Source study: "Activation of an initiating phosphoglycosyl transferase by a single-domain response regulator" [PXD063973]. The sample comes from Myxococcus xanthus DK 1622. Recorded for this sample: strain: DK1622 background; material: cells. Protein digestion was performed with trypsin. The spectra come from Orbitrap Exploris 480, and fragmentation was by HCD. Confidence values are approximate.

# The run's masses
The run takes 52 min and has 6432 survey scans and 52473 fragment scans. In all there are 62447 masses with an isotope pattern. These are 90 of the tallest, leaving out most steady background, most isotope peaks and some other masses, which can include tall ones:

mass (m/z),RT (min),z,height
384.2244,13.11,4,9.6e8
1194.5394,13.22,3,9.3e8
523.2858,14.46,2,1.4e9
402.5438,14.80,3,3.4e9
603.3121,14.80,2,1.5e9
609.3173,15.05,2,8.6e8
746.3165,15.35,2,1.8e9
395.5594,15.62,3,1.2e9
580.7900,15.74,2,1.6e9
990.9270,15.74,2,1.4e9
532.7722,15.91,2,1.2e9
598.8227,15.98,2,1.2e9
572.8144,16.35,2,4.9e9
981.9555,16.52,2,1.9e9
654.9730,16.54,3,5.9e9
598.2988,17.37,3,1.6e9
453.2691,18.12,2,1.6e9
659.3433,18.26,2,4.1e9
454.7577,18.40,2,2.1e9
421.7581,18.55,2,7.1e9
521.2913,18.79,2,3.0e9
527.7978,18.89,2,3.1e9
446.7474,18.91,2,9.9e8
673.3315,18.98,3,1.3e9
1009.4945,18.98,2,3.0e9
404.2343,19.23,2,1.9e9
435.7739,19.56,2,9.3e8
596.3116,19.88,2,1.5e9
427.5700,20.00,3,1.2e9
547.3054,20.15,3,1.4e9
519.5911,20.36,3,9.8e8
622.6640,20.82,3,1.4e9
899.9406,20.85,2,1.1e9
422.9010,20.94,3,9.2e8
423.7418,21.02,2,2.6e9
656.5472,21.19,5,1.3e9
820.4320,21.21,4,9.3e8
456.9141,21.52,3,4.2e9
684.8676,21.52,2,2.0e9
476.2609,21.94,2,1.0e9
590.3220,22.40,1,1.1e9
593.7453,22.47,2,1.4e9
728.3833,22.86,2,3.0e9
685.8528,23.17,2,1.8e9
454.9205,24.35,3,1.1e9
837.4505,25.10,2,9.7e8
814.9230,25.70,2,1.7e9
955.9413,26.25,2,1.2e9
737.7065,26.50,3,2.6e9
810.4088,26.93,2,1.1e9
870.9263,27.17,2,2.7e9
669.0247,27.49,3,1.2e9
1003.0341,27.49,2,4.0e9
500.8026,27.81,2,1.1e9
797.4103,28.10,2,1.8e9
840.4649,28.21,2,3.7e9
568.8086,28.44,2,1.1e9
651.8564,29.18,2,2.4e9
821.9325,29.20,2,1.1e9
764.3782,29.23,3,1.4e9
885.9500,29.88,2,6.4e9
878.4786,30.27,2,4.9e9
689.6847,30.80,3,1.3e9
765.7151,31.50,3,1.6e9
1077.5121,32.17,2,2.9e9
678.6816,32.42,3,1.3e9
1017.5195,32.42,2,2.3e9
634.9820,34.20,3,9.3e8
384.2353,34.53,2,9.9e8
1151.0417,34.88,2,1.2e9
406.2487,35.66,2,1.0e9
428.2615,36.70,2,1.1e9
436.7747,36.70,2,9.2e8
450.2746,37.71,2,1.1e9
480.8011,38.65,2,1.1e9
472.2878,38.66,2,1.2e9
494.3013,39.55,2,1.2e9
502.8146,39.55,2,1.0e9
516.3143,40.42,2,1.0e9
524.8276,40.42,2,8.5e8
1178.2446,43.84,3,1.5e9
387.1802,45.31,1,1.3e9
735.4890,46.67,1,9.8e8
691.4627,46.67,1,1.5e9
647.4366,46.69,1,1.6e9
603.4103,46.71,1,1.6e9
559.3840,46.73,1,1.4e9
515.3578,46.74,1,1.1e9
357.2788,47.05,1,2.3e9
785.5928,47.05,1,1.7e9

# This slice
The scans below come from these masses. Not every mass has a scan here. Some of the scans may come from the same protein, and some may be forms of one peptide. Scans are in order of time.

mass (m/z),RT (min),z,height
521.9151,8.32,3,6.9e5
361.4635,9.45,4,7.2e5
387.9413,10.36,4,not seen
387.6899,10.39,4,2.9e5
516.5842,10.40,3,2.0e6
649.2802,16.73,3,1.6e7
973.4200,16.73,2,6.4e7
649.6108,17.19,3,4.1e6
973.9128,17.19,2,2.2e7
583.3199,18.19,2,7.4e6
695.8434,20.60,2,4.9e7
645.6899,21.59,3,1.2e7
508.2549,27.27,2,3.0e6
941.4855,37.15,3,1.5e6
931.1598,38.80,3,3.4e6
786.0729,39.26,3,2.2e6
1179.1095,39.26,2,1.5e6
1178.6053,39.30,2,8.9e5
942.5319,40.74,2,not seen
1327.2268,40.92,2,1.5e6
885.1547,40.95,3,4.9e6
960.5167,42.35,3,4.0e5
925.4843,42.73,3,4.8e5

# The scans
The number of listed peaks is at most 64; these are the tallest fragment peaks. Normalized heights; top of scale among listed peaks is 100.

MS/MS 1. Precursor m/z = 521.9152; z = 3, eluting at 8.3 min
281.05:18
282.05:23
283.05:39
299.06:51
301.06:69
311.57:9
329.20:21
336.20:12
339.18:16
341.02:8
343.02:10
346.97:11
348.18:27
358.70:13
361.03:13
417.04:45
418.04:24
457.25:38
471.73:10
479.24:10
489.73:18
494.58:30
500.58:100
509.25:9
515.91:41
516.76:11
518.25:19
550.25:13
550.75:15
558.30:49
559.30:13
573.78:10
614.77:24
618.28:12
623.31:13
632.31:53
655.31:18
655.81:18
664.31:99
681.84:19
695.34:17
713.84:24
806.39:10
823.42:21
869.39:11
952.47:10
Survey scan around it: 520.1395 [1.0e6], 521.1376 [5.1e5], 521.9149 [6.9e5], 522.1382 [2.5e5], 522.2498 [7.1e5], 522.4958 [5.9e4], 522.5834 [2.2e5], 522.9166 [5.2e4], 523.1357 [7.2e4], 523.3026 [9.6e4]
Top hit: HVVEM(ox)EGAHTGAPGR - near certain, 99%
Protein: DUF2071 domain-containing protein (MXAN_2622, Q1D932)
Fragment assignments: y3 = 329.20 | y5 = 457.25 | y6 = 558.30 | y7 = 695.34 | y7++ = 348.18 | y9 = 823.42 | y10 = 952.47 | y11++ = 550.25 | y12++ = 614.77 | y13++ = 664.31 | y14++ = 713.84 | b3 = 336.20 | b8 = 869.39 | b12++ = 618.28 | y7-H2O++ = 339.18 | y9-NH3 = 806.39 | y11-CH4SO++ = 518.25 | y13-CH4SO++ = 632.31 | y13-H2O++ = 655.31 | y14-CH4SO++ = 681.84 | parent-CH4SO+++ = 500.58 | parent-H2O+++ = 515.91 | y11++ 13C = 550.75 | y13-H2O++ 13C = 655.81

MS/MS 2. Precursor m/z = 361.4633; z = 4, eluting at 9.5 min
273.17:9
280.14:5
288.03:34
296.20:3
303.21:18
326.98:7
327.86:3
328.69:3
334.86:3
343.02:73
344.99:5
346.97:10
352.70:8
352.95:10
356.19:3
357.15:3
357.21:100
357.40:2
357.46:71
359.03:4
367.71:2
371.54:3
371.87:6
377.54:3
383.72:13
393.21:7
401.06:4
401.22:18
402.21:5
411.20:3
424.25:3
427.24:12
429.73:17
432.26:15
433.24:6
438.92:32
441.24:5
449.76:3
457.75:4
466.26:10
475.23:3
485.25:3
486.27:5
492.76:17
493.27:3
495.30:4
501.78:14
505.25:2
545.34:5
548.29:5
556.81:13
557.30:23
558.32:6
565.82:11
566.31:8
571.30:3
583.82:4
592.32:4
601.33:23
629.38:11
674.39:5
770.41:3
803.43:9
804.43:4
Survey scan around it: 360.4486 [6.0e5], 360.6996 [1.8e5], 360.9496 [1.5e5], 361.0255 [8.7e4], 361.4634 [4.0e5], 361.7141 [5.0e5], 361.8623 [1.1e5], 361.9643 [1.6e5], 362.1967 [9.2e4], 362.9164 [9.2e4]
Top hit: no confident match

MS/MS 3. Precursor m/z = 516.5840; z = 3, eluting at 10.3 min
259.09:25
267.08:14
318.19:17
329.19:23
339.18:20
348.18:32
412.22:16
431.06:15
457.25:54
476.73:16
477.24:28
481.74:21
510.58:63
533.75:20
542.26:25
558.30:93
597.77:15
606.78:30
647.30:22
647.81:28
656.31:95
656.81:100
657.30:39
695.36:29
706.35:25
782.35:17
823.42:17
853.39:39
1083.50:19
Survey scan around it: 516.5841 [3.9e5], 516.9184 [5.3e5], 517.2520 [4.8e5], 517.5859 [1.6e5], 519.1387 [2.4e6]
Compared with scan 1, this peptide measures about 15.99 Da lighter. The peaks in common include that scan's y3, y5, y6, y7, y7++ and y9. Shifted by that mass, divided by the ion's charge: scan 1's b8 to 853.39, y11++ to 542.26, y12++ to 606.78, y13++ to 656.31.
Top hit: HVVEMEGAHTGAPGR - near certain, 99%
Protein: DUF2071 domain-containing protein (MXAN_2622, Q1D932)
Fragment assignments: y3 = 329.19 | y5 = 457.25 | y6 = 558.30 | y7 = 695.36 | y7++ = 348.18 | y9 = 823.42 | y9++ = 412.22 | y10++ = 476.73 | y11 = 1083.50 | y11++ = 542.26 | y12++ = 606.78 | y13++ = 656.31 | b7 = 782.35 | b8 = 853.39 | y7-H2O++ = 339.18 | y12-H2O++ = 597.77 | y13-H2O++ = 647.30 | y13-NH3++ = 647.81 | b3-H2O = 318.19 | parent-H2O+++ = 510.58 | y13++ 13C = 656.81

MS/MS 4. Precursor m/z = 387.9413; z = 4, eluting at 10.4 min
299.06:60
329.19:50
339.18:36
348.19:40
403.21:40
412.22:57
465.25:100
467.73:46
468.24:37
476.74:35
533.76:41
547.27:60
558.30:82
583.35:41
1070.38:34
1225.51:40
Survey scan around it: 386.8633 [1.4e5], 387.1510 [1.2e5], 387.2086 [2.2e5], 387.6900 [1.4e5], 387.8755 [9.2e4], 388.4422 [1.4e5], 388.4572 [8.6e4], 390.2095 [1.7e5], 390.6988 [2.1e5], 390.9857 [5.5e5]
Top hit: HVVEMEGAHTGAPGR selected as M+1 - very likely, 90%
Protein: DUF2071 domain-containing protein (MXAN_2622, Q1D932)
Fragment assignments: y3 = 329.19 | y6 = 558.30 | y7++ = 348.19 | y9++ = 412.22 | y10++ = 476.74 | b4 = 465.25 | y7-H2O++ = 339.18 | y9-H2O++ = 403.21 | y10-H2O++ = 467.73

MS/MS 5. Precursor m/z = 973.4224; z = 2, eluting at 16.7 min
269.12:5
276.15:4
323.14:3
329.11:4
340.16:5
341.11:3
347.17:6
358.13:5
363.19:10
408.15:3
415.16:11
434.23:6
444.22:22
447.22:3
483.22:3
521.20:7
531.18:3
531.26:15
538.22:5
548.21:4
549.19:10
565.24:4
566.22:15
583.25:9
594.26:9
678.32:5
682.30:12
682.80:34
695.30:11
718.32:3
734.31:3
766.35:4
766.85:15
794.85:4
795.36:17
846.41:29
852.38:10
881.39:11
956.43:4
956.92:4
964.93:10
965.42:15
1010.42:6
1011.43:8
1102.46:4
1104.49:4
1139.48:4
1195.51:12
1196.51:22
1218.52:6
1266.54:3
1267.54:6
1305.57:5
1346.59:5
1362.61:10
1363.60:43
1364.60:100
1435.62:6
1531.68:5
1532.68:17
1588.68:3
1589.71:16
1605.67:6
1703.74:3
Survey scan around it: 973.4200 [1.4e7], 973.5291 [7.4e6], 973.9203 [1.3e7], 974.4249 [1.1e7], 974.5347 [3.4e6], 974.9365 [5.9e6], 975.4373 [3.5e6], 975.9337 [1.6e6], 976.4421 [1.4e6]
Top hit: NENGPAPAGQEWTC(cam)ASEK - near certain, 99%
Protein: Lipoprotein (MXAN_6574, Q1CY27)
Fragment assignments: y2 = 276.15 | y3 = 363.19 | y4 = 434.23 | y5 = 594.26 | y6 = 695.30 | y7 = 881.39 | y8 = 1010.42 | y10 = 1195.51 | y11 = 1266.54 | y12 = 1363.60 | y12++ = 682.30 | y14 = 1531.68 | y14++ = 766.35 | y15++ = 794.85 | b3 = 358.13 | b4 = 415.16 | b6 = 583.25 | b3-NH3 = 341.11 | b6-H2O = 565.24 | b6-NH3 = 566.22 | b8-NH3 = 734.31 | internal NGP = 269.12 | internal PAGQE = 483.22

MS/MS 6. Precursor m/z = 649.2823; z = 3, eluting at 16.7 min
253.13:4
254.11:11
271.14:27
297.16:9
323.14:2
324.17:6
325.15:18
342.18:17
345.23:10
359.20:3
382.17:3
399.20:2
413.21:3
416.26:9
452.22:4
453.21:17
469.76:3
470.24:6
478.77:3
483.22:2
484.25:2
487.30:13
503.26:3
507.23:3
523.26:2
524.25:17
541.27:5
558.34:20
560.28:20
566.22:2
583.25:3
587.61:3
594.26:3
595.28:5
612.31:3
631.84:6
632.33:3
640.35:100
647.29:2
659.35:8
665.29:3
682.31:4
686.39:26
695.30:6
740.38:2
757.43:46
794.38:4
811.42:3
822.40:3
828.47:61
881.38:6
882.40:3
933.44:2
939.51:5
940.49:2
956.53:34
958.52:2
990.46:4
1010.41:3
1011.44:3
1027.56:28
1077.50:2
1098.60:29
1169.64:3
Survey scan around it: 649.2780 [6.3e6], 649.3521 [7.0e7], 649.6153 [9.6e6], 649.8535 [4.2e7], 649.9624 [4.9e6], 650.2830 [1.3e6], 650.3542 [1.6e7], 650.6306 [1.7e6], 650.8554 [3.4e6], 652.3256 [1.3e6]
The same neutral mass as scan 5, at another charge and at about the same time. Shared peaks include scan 5's b6, y5, y6, y7, y8 and y12++.
Top hit: NENGPAPAGQEWTC(cam)ASEK - very likely, 90%
Protein: Lipoprotein (MXAN_6574, Q1CY27)
Fragment assignments: y5 = 594.26 | y6 = 695.30 | y7 = 881.38 | y8 = 1010.41 | y12++ = 682.31 | b6 = 583.25 | b6-NH3 = 566.22
Likely co-fragmented peptide: QAAAQAAQAAAGLR [z=2] - b3 = 271.14 | b4 = 342.18 | y3 = 345.23 | y4 = 416.26 | b5 = 470.24 | y5 = 487.30 | b6 = 541.27 | y6 = 558.34 | b7 = 612.31 | y7 = 686.39 | y8 = 757.43 | y9 = 828.47 | y10 = 956.53 | y11 = 1027.56 | y12 = 1098.60 | y13 = 1169.64

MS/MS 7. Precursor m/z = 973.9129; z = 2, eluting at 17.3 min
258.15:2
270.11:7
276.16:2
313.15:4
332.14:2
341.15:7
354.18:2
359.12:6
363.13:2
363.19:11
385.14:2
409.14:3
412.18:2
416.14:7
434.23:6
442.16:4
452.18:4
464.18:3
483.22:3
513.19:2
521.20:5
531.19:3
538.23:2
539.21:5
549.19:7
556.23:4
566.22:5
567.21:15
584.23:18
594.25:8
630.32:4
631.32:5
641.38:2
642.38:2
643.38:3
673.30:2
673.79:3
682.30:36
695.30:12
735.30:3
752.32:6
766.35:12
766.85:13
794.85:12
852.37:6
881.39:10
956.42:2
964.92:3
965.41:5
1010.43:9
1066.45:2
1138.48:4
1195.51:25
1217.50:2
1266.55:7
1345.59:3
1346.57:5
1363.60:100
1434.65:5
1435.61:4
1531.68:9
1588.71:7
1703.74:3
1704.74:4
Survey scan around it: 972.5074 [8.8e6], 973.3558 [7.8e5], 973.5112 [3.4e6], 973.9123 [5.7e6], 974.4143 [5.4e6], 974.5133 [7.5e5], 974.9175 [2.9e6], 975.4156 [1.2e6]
Against scan 5, this peptide measures about 0.98 Da heavier. Recurring here: that scan's y8, y10, y11, y12, y12++, y14, y14++ and y15++. Shifted by that mass: scan 5's b3 to 359.12, b4 to 416.14, b6 to 584.23.
Top hit: NEN(deam)GPAPAGQEWTC(cam)ASEK - very likely, 95%
Protein: Lipoprotein (MXAN_6574, Q1CY27)
Fragment assignments: y2 = 276.16 | y3 = 363.19 | y4 = 434.23 | y5 = 594.25 | y6 = 695.30 | y7 = 881.39 | y8 = 1010.43 | y9 = 1138.48 | y10 = 1195.51 | y11 = 1266.55 | y12 = 1363.60 | y12++ = 682.30 | y13 = 1434.65 | y14 = 1531.68 | y14++ = 766.35 | y15 = 1588.71 | y15++ = 794.85 | y16 = 1703.74 | y16++ = 852.37 | b3 = 359.12 | b4 = 416.14 | b5 = 513.19 | b6 = 584.23 | b8 = 752.32 | b11 = 1066.45 | y2-H2O = 258.15 | y12-H2O = 1345.59 | y12-NH3 = 1346.57 | y12-H2O++ = 673.30 | y12-NH3++ = 673.79 | b6-H2O = 566.22 | b6-NH3 = 567.21 | b8-NH3 = 735.30 | a6 = 556.23 | parent-H2O++ = 964.92 | parent-NH3++ = 965.41 | internal N(deam)GP = 270.11 | internal N(deam)GPA = 341.15 | internal PAGQ = 354.18 | internal PAGQE = 483.22 | y14++ 13C = 766.85 | y16 13C = 1704.74

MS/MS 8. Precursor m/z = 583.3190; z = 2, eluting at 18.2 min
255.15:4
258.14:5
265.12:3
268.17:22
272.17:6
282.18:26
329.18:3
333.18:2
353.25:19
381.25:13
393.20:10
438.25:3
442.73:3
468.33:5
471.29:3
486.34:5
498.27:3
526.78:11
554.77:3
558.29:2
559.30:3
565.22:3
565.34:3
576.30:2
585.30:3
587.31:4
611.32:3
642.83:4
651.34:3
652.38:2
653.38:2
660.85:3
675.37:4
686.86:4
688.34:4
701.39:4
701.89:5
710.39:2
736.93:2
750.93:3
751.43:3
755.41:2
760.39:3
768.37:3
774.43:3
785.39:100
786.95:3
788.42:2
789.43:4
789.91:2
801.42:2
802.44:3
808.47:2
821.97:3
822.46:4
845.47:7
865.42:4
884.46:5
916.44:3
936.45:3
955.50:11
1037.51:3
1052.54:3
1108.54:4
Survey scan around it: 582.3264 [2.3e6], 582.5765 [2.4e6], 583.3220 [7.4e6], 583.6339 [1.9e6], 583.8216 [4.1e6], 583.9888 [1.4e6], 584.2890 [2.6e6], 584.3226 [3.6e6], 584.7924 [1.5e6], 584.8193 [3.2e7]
Top hit: LPAVPGNEGVGR - very likely, 90%
Protein: enoyl-[acyl-carrier-protein] reductase (MXAN_0845, Q1DE16)
Fragment assignments: y7 = 688.34 | y8 = 785.39 | y8++ = 393.20 | y9 = 884.46 | y9++ = 442.73 | y10 = 955.50 | y11 = 1052.54 | y11++ = 526.78 | b3 = 282.18 | b4 = 381.25 | y8-NH3 = 768.37 | b8-H2O = 760.39 | a4 = 353.25 | internal PAV = 268.17
Likely co-fragmented peptide: EVFAQDNVAVVKDGEK [z=3] - y3 = 333.18 | y5 = 576.30 | y6 = 675.37 | y7 = 774.43 | y8 = 845.47

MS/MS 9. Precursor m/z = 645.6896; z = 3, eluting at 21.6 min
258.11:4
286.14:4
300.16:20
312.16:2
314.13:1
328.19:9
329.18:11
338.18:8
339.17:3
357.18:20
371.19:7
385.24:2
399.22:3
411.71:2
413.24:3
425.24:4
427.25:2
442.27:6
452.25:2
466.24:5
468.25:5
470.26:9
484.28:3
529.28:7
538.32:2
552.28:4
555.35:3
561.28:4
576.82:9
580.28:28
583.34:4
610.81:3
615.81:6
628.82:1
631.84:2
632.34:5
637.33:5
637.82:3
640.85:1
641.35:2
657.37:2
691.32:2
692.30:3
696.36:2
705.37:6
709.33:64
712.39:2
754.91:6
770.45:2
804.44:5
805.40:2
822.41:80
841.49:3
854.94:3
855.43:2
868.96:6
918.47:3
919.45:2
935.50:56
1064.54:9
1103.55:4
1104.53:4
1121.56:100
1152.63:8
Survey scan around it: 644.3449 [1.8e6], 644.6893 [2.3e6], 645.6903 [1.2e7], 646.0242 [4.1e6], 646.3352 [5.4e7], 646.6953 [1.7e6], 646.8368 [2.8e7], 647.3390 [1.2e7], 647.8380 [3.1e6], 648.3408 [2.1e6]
Top hit: VVEVVEQPDVALKPGEAR - very likely, 90%
Protein: enoyl-[acyl-carrier-protein] reductase (MXAN_0845, Q1DE16)
Fragment assignments: y5 = 529.28 | y6 = 657.37 | y6++ = 329.18 | y7 = 770.45 | y8 = 841.49 | y11 = 1152.63 | y11++ = 576.82 | y12++ = 640.85 | y13++ = 705.37 | y14++ = 754.91 | y15++ = 804.44 | y16++ = 868.96 | b3 = 328.19 | b4 = 427.25 | y12-H2O++ = 631.84 | y12-NH3++ = 632.34 | y13-H2O++ = 696.36 | y12++ 13C = 641.35
Likely co-fragmented peptide: AVGELLENQYR [z=2] - y2 = 338.18 | b4 = 357.18 | y3 = 466.24 | b5 = 470.26 | y4 = 580.28 | b6 = 583.34 | y5 = 709.33 | b7 = 712.39 | y6 = 822.41 | y7 = 935.50 | y8 = 1064.54 | y9 = 1121.56

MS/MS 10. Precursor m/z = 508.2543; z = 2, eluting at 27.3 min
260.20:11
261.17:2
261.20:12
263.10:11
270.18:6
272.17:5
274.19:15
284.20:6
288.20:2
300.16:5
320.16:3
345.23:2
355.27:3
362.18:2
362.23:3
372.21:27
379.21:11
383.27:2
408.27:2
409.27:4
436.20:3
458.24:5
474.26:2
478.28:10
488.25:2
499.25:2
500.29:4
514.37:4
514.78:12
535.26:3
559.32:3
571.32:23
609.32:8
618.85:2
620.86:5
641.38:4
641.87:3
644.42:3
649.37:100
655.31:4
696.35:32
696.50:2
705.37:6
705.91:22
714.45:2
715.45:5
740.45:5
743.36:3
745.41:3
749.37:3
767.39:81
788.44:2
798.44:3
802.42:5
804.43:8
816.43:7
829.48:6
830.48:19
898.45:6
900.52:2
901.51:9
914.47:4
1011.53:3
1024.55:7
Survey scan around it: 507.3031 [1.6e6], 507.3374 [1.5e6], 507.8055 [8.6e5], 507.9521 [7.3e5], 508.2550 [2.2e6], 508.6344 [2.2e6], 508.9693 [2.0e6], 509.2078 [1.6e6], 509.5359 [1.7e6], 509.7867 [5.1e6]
Top hit: TFASMVGFR - near certain, 99%
Protein: DUF2071 domain-containing protein (MXAN_2622, Q1D932)
Fragment assignments: y3 = 379.21 | y4 = 478.28 | y5 = 609.32 | y6 = 696.35 | y7 = 767.39 | y8 = 914.47 | b3 = 320.16 | y3-NH3 = 362.18 | y7-H2O = 749.37 | parent-H2O++ = 499.25

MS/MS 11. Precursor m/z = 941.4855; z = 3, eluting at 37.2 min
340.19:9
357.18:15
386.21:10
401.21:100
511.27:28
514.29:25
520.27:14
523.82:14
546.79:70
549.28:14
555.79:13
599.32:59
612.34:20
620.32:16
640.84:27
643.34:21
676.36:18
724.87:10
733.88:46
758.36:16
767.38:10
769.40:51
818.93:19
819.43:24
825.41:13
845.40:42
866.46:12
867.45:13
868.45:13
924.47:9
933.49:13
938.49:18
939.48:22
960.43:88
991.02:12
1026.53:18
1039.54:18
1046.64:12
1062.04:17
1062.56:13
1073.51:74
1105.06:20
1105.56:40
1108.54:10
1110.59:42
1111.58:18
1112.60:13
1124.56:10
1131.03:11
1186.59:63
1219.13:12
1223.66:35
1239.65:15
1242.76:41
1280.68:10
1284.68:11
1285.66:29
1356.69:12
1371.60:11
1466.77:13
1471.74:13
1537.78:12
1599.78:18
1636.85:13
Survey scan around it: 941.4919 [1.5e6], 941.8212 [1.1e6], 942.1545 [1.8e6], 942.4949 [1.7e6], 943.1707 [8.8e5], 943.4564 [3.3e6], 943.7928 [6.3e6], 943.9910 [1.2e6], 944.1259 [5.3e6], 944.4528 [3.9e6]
Top hit: REELAPELTALGADAVLLDSDELPER - near certain, 99%
Protein: enoyl-[acyl-carrier-protein] reductase (MXAN_0845, Q1DE16)
Fragment assignments: y3 = 401.21 | y4 = 514.29 | y5 = 643.34 | y6 = 758.36 | y7 = 845.40 | y8 = 960.43 | y9 = 1073.51 | y10 = 1186.59 | y11 = 1285.66 | y12 = 1356.69 | y13 = 1471.74 | y15 = 1599.78 | b5 = 599.32 | b7 = 825.41 | b8 = 938.49 | b9 = 1039.54 | b9++ = 520.27 | b10 = 1110.59 | b10++ = 555.79 | b11 = 1223.66 | b11++ = 612.34 | b12 = 1280.68 | b12++ = 640.84 | b13++ = 676.36 | b14 = 1466.77 | b14++ = 733.88 | b15 = 1537.78 | b15++ = 769.40 | b16 = 1636.85 | b16++ = 818.93 | y19-NH3++ = 991.02 | b9-H2O++ = 511.27 | b10-H2O++ = 546.79 | b14-H2O++ = 724.87 | b17-H2O++ = 866.46 | internal PEL = 340.19 | internal LGAD = 357.18 | b16++ 13C = 819.43

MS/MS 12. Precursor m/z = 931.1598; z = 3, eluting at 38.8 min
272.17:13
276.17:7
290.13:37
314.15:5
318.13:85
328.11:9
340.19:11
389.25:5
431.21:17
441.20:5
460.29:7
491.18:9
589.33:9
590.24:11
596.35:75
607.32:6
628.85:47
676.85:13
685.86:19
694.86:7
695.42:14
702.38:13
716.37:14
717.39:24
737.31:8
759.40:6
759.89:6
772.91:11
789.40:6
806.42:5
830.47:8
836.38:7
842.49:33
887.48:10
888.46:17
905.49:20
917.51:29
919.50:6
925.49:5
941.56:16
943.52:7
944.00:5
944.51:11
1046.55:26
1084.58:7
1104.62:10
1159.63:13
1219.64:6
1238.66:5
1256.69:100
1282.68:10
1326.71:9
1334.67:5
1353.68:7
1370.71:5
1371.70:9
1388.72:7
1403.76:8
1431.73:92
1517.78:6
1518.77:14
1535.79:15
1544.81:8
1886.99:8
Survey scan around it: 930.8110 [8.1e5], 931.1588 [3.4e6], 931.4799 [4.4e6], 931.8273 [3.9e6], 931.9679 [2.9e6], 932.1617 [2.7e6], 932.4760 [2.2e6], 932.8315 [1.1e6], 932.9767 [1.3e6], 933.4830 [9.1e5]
Top hit: QVAEGALHVPVEGTFPLESIQEALTR - near certain, 99%
Protein: enoyl-[acyl-carrier-protein] reductase (MXAN_0845, Q1DE16)
Fragment assignments: y2 = 276.17 | y3 = 389.25 | y4 = 460.29 | y5 = 589.33 | y6 = 717.39 | y7 = 830.47 | y8 = 917.51 | y9 = 1046.55 | y10 = 1159.63 | y11 = 1256.69 | y11++ = 628.85 | y12 = 1403.76 | y12++ = 702.38 | y17 = 1886.99 | y17++ = 944.00 | y24++ = 1282.68 | b8 = 806.42 | b9 = 905.49 | b14 = 1388.72 | b14++ = 694.86 | b15 = 1535.79 | y14-NH3++ = 772.91 | b8-NH3 = 789.40 | b9-H2O = 887.48 | b9-NH3 = 888.46 | b11-NH3 = 1084.58 | b12-NH3++ = 607.32 | b14-H2O = 1370.71 | b14-NH3 = 1371.70 | b14-H2O++ = 685.86 | b15-H2O = 1517.78 | b15-NH3 = 1518.77 | b15-H2O++ = 759.40 | parent-NH3+++ = 925.49 | internal PLE = 340.19 | b15-H2O++ 13C = 759.89 | y17++ 13C = 944.51
Likely co-fragmented peptide: MWLPDDYVFVPQVPR [z=2] - y2 = 272.17 | b2 = 318.13 | b3 = 431.21 | y5 = 596.35 | y6 = 695.42 | y7 = 842.49 | y8 = 941.56 | y9 = 1104.62 | y10 = 1219.64 | y11 = 1334.67 | y12 = 1431.73 | y13 = 1544.81

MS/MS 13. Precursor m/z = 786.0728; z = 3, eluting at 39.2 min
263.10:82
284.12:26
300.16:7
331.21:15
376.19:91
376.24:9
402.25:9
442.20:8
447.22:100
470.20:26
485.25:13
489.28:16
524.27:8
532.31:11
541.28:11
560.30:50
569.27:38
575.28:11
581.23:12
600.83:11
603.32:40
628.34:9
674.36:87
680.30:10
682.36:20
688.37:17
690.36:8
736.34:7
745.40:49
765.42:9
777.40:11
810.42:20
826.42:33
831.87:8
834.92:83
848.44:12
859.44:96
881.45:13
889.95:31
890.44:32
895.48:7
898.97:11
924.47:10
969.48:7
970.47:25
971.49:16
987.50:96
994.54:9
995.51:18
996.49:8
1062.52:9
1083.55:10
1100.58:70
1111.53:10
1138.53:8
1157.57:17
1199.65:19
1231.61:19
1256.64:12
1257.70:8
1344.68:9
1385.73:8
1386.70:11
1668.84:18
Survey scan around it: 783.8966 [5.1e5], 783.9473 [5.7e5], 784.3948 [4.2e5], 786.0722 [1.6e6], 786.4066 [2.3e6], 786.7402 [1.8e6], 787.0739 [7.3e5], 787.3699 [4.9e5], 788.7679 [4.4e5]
Top hit: DFIALQPGEWVIQNAANSAVGR - near certain, 99%
Protein: enoyl-[acyl-carrier-protein] reductase (MXAN_0845, Q1DE16)
Fragment assignments: y3 = 331.21 | y4 = 402.25 | y5 = 489.28 | y6 = 603.32 | y7 = 674.36 | y8 = 745.40 | y9 = 859.44 | y10 = 987.50 | y11 = 1100.58 | y12 = 1199.65 | y13 = 1385.73 | y16 = 1668.84 | y16++ = 834.92 | y17++ = 898.97 | b2 = 263.10 | b3 = 376.19 | b4 = 447.22 | b5 = 560.30 | b6 = 688.37 | b9 = 971.49 | b10 = 1157.57 | b11 = 1256.64 | y10-H2O = 969.48 | y10-NH3 = 970.47 | y10-H2O++ = 485.25 | y11-NH3 = 1083.55 | y15-H2O++ = 777.40 | y16-NH3++ = 826.42 | y17-H2O++ = 889.95 | y17-NH3++ = 890.44 | a5 = 532.31 | internal PGE = 284.12 | internal PGEW = 470.20 | internal PGEWV = 569.27 | internal PGEWVI = 682.36

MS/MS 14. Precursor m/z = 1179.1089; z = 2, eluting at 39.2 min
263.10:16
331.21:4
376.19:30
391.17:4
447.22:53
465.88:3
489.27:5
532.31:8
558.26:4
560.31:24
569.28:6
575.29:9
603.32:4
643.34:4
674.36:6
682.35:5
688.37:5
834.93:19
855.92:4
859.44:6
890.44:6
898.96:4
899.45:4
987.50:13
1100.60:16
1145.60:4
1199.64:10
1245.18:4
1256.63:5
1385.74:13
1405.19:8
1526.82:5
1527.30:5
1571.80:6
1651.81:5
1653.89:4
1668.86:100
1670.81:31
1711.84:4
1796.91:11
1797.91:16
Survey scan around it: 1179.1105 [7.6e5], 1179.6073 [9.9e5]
Top hit: DFIALQPGEWVIQNAANSAVGR selected as M+1 - near certain, 99%
Protein: enoyl-[acyl-carrier-protein] reductase (MXAN_0845, Q1DE16)
Fragment assignments: y3 = 331.21 | y5 = 489.27 | y6 = 603.32 | y7 = 674.36 | y9 = 859.44 | y10 = 987.50 | y11 = 1100.60 | y12 = 1199.64 | y13 = 1385.74 | y15 = 1571.80 | y16 = 1668.86 | y16++ = 834.93 | y17 = 1796.91 | y17++ = 898.96 | b2 = 263.10 | b3 = 376.19 | b4 = 447.22 | b5 = 560.31 | b6 = 688.37 | b11 = 1256.63 | y16-NH3 = 1651.81 | y17-NH3++ = 890.44 | a5 = 532.31 | internal PGEWV = 569.28 | internal PGEWVI = 682.35 | y17 13C = 1797.91

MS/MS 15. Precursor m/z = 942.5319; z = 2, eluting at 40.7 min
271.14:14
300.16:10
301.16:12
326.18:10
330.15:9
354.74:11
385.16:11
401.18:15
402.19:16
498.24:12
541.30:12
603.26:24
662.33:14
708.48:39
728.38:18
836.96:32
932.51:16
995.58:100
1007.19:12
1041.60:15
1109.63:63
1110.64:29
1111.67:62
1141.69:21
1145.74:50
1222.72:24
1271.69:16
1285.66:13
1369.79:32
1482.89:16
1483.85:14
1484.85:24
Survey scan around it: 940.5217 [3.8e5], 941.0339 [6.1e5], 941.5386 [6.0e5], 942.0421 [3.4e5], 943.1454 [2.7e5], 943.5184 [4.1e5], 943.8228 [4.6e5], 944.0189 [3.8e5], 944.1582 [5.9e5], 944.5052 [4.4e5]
Top hit: QAAMLFINPPTADLLLR - very likely, 90%
Protein: enoyl-[acyl-carrier-protein] reductase (MXAN_0845, Q1DE16)
Fragment assignments: y9 = 995.58 | y10 = 1109.63 | y11 = 1222.72 | y12 = 1369.79 | y13 = 1482.89 | b3 = 271.14 | b4 = 402.19 | b6 = 662.33 | b4-NH3 = 385.16 | b5-NH3 = 498.24 | internal ADL = 300.16

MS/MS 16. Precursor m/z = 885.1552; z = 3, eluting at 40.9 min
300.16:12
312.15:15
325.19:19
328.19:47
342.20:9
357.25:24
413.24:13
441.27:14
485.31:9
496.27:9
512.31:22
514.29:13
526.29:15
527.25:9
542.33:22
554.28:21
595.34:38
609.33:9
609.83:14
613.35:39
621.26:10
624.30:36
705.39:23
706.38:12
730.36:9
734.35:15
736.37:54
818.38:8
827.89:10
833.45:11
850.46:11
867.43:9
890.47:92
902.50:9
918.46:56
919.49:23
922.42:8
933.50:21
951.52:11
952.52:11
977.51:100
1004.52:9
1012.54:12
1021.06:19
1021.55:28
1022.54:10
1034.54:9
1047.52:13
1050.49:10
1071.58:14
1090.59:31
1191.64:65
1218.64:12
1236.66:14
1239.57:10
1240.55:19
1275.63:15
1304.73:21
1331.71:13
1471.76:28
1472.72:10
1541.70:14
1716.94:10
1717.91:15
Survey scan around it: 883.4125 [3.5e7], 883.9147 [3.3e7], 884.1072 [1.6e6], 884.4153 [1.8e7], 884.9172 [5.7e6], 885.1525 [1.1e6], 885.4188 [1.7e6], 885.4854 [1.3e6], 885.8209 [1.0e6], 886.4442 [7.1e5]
Top hit: VEVLATPINPSDILTLSGQYGQLPK - near certain, 99%
Protein: enoyl-[acyl-carrier-protein] reductase (MXAN_0845, Q1DE16)
Fragment assignments: y3 = 357.25 | y4 = 485.31 | y5 = 542.33 | y6 = 705.39 | y7 = 833.45 | y8 = 890.47 | y9 = 977.51 | y10 = 1090.59 | y11 = 1191.64 | y12 = 1304.73 | y16 = 1716.94 | y19++ = 1021.06 | y20++ = 1071.58 | b3 = 328.19 | b4 = 441.27 | b5 = 512.31 | b6 = 613.35 | b12 = 1236.66 | y16-NH3++ = 850.46 | y19-NH3++ = 1012.54 | b6-H2O = 595.34 | b12-H2O = 1218.64 | b13-H2O = 1331.71 | internal PIN = 325.19 | internal EVL = 342.20 | internal PSDIL = 526.29 | internal PINPSD = 624.30 | y19++ 13C = 1021.55

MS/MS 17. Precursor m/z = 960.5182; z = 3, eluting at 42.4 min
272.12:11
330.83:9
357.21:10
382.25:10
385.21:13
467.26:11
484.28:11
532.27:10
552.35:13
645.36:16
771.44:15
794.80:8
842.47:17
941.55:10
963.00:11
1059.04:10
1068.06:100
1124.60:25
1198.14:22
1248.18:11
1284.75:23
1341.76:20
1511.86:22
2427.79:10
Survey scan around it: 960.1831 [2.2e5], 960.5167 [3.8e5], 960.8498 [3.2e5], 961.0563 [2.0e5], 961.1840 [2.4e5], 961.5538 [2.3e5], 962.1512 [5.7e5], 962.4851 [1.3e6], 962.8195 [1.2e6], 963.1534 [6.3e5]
Top hit: VGDIVFLPLGAGTWC(cam)THLVAPADSLLR selected as M+1 - very likely, 90%
Protein: enoyl-[acyl-carrier-protein] reductase (MXAN_0845, Q1DE16)
Fragment assignments: y7 = 771.44 | y8 = 842.47 | y9 = 941.55 | y18++ = 963.00 | y20++ = 1068.06 | y21++ = 1124.60 | y22++ = 1198.14 | b3 = 272.12 | b4 = 385.21 | b5 = 484.28 | y20-H2O++ = 1059.04 | a4 = 357.21

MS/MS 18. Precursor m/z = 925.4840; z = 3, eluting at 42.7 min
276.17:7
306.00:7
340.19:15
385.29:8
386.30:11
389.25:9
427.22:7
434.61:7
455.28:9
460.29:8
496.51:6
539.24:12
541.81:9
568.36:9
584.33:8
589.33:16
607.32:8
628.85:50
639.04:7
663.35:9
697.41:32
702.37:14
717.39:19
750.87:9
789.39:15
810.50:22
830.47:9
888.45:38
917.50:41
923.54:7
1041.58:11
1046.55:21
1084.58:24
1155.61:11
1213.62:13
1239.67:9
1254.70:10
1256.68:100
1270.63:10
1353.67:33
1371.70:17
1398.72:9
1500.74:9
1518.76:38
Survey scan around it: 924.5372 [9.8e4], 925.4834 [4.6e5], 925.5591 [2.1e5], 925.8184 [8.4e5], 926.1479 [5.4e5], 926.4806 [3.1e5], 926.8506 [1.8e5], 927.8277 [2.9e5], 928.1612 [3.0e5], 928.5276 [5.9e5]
Relative to scan 12, the neutral mass is about 17.03 Da lighter. Recurring here: scan 12's y5, y6, y7, y8, y9, y11, y11++ and y12++. Shifted by that mass: that scan's b8 to 789.39, b9 to 888.45, b14 to 1371.70, b15 to 1518.76.
Top hit: (pyro)-QVAEGALHVPVEGTFPLESIQEALTR - near certain, 99%
Protein: enoyl-[acyl-carrier-protein] reductase (MXAN_0845, Q1DE16)
Fragment assignments: y2 = 276.17 | y3 = 389.25 | y4 = 460.29 | y5 = 589.33 | y6 = 717.39 | y7 = 830.47 | y8 = 917.50 | y9 = 1046.55 | y11 = 1256.68 | y11++ = 628.85 | y12++ = 702.37 | b6 = 539.24 | b8 = 789.39 | b9 = 888.45 | b11 = 1084.58 | b12 = 1213.62 | b12++ = 607.32 | b13 = 1270.63 | b14 = 1371.70 | b15 = 1518.76 | y11-NH3 = 1239.67 | b14-H2O = 1353.67 | b15-H2O = 1500.74 | b15-H2O++ = 750.87 | internal PLE = 340.19 | internal PLES = 427.22

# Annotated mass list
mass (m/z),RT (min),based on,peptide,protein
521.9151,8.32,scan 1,HVVEM(ox)EGAHTGAPGR,DUF2071 domain-containing protein (Q1D932)
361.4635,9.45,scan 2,unlabelled,-
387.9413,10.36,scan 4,HVVEMEGAHTGAPGR selected as M+1,DUF2071 domain-containing protein (Q1D932)
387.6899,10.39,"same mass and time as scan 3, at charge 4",HVVEMEGAHTGAPGR,DUF2071 domain-containing protein (Q1D932)
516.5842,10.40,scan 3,HVVEMEGAHTGAPGR,DUF2071 domain-containing protein (Q1D932)
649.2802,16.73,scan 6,NENGPAPAGQEWTC(cam)ASEK,Lipoprotein (Q1CY27)
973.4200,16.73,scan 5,NENGPAPAGQEWTC(cam)ASEK,Lipoprotein (Q1CY27)
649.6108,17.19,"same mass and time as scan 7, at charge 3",NEN(deam)GPAPAGQEWTC(cam)ASEK,Lipoprotein (Q1CY27)
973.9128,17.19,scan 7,NEN(deam)GPAPAGQEWTC(cam)ASEK,Lipoprotein (Q1CY27)
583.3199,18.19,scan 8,LPAVPGNEGVGR,enoyl-[acyl-carrier-protein] reductase (Q1DE16)
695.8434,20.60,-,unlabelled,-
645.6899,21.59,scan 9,VVEVVEQPDVALKPGEAR,enoyl-[acyl-carrier-protein] reductase (Q1DE16)
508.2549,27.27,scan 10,TFASMVGFR,DUF2071 domain-containing protein (Q1D932)
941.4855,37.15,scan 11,REELAPELTALGADAVLLDSDELPER,enoyl-[acyl-carrier-protein] reductase (Q1DE16)
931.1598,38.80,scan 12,QVAEGALHVPVEGTFPLESIQEALTR,enoyl-[acyl-carrier-protein] reductase (Q1DE16)
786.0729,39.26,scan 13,DFIALQPGEWVIQNAANSAVGR,enoyl-[acyl-carrier-protein] reductase (Q1DE16)
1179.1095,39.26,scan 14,DFIALQPGEWVIQNAANSAVGR selected as M+1,enoyl-[acyl-carrier-protein] reductase (Q1DE16)
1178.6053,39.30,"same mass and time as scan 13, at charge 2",DFIALQPGEWVIQNAANSAVGR,enoyl-[acyl-carrier-protein] reductase (Q1DE16)
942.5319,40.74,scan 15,QAAMLFINPPTADLLLR,enoyl-[acyl-carrier-protein] reductase (Q1DE16)
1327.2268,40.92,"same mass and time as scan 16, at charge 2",VEVLATPINPSDILTLSGQYGQLPK,enoyl-[acyl-carrier-protein] reductase (Q1DE16)
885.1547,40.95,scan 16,VEVLATPINPSDILTLSGQYGQLPK,enoyl-[acyl-carrier-protein] reductase (Q1DE16)
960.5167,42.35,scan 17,VGDIVFLPLGAGTWC(cam)THLVAPADSLLR selected as M+1,enoyl-[acyl-carrier-protein] reductase (Q1DE16)
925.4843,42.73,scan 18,(pyro)-QVAEGALHVPVEGTFPLESIQEALTR,enoyl-[acyl-carrier-protein] reductase (Q1DE16)

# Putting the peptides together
- Scans 1, 3, 4 and 10: 2 peptides of DUF2071 domain-containing protein (MXAN_2622, Q1D932). These scans cover residues 41-49 and 118-132 of its 256 residues.
- Scans 8, 9, 11, 12, 13, 14, 15, 16, 17 and 18: 8 peptides of enoyl-[acyl-carrier-protein] reductase (MXAN_0845, Q1DE16). These scans cover residues 15-69, 81-107, 116-154, 173-198 and 285-310 of its 328 residues.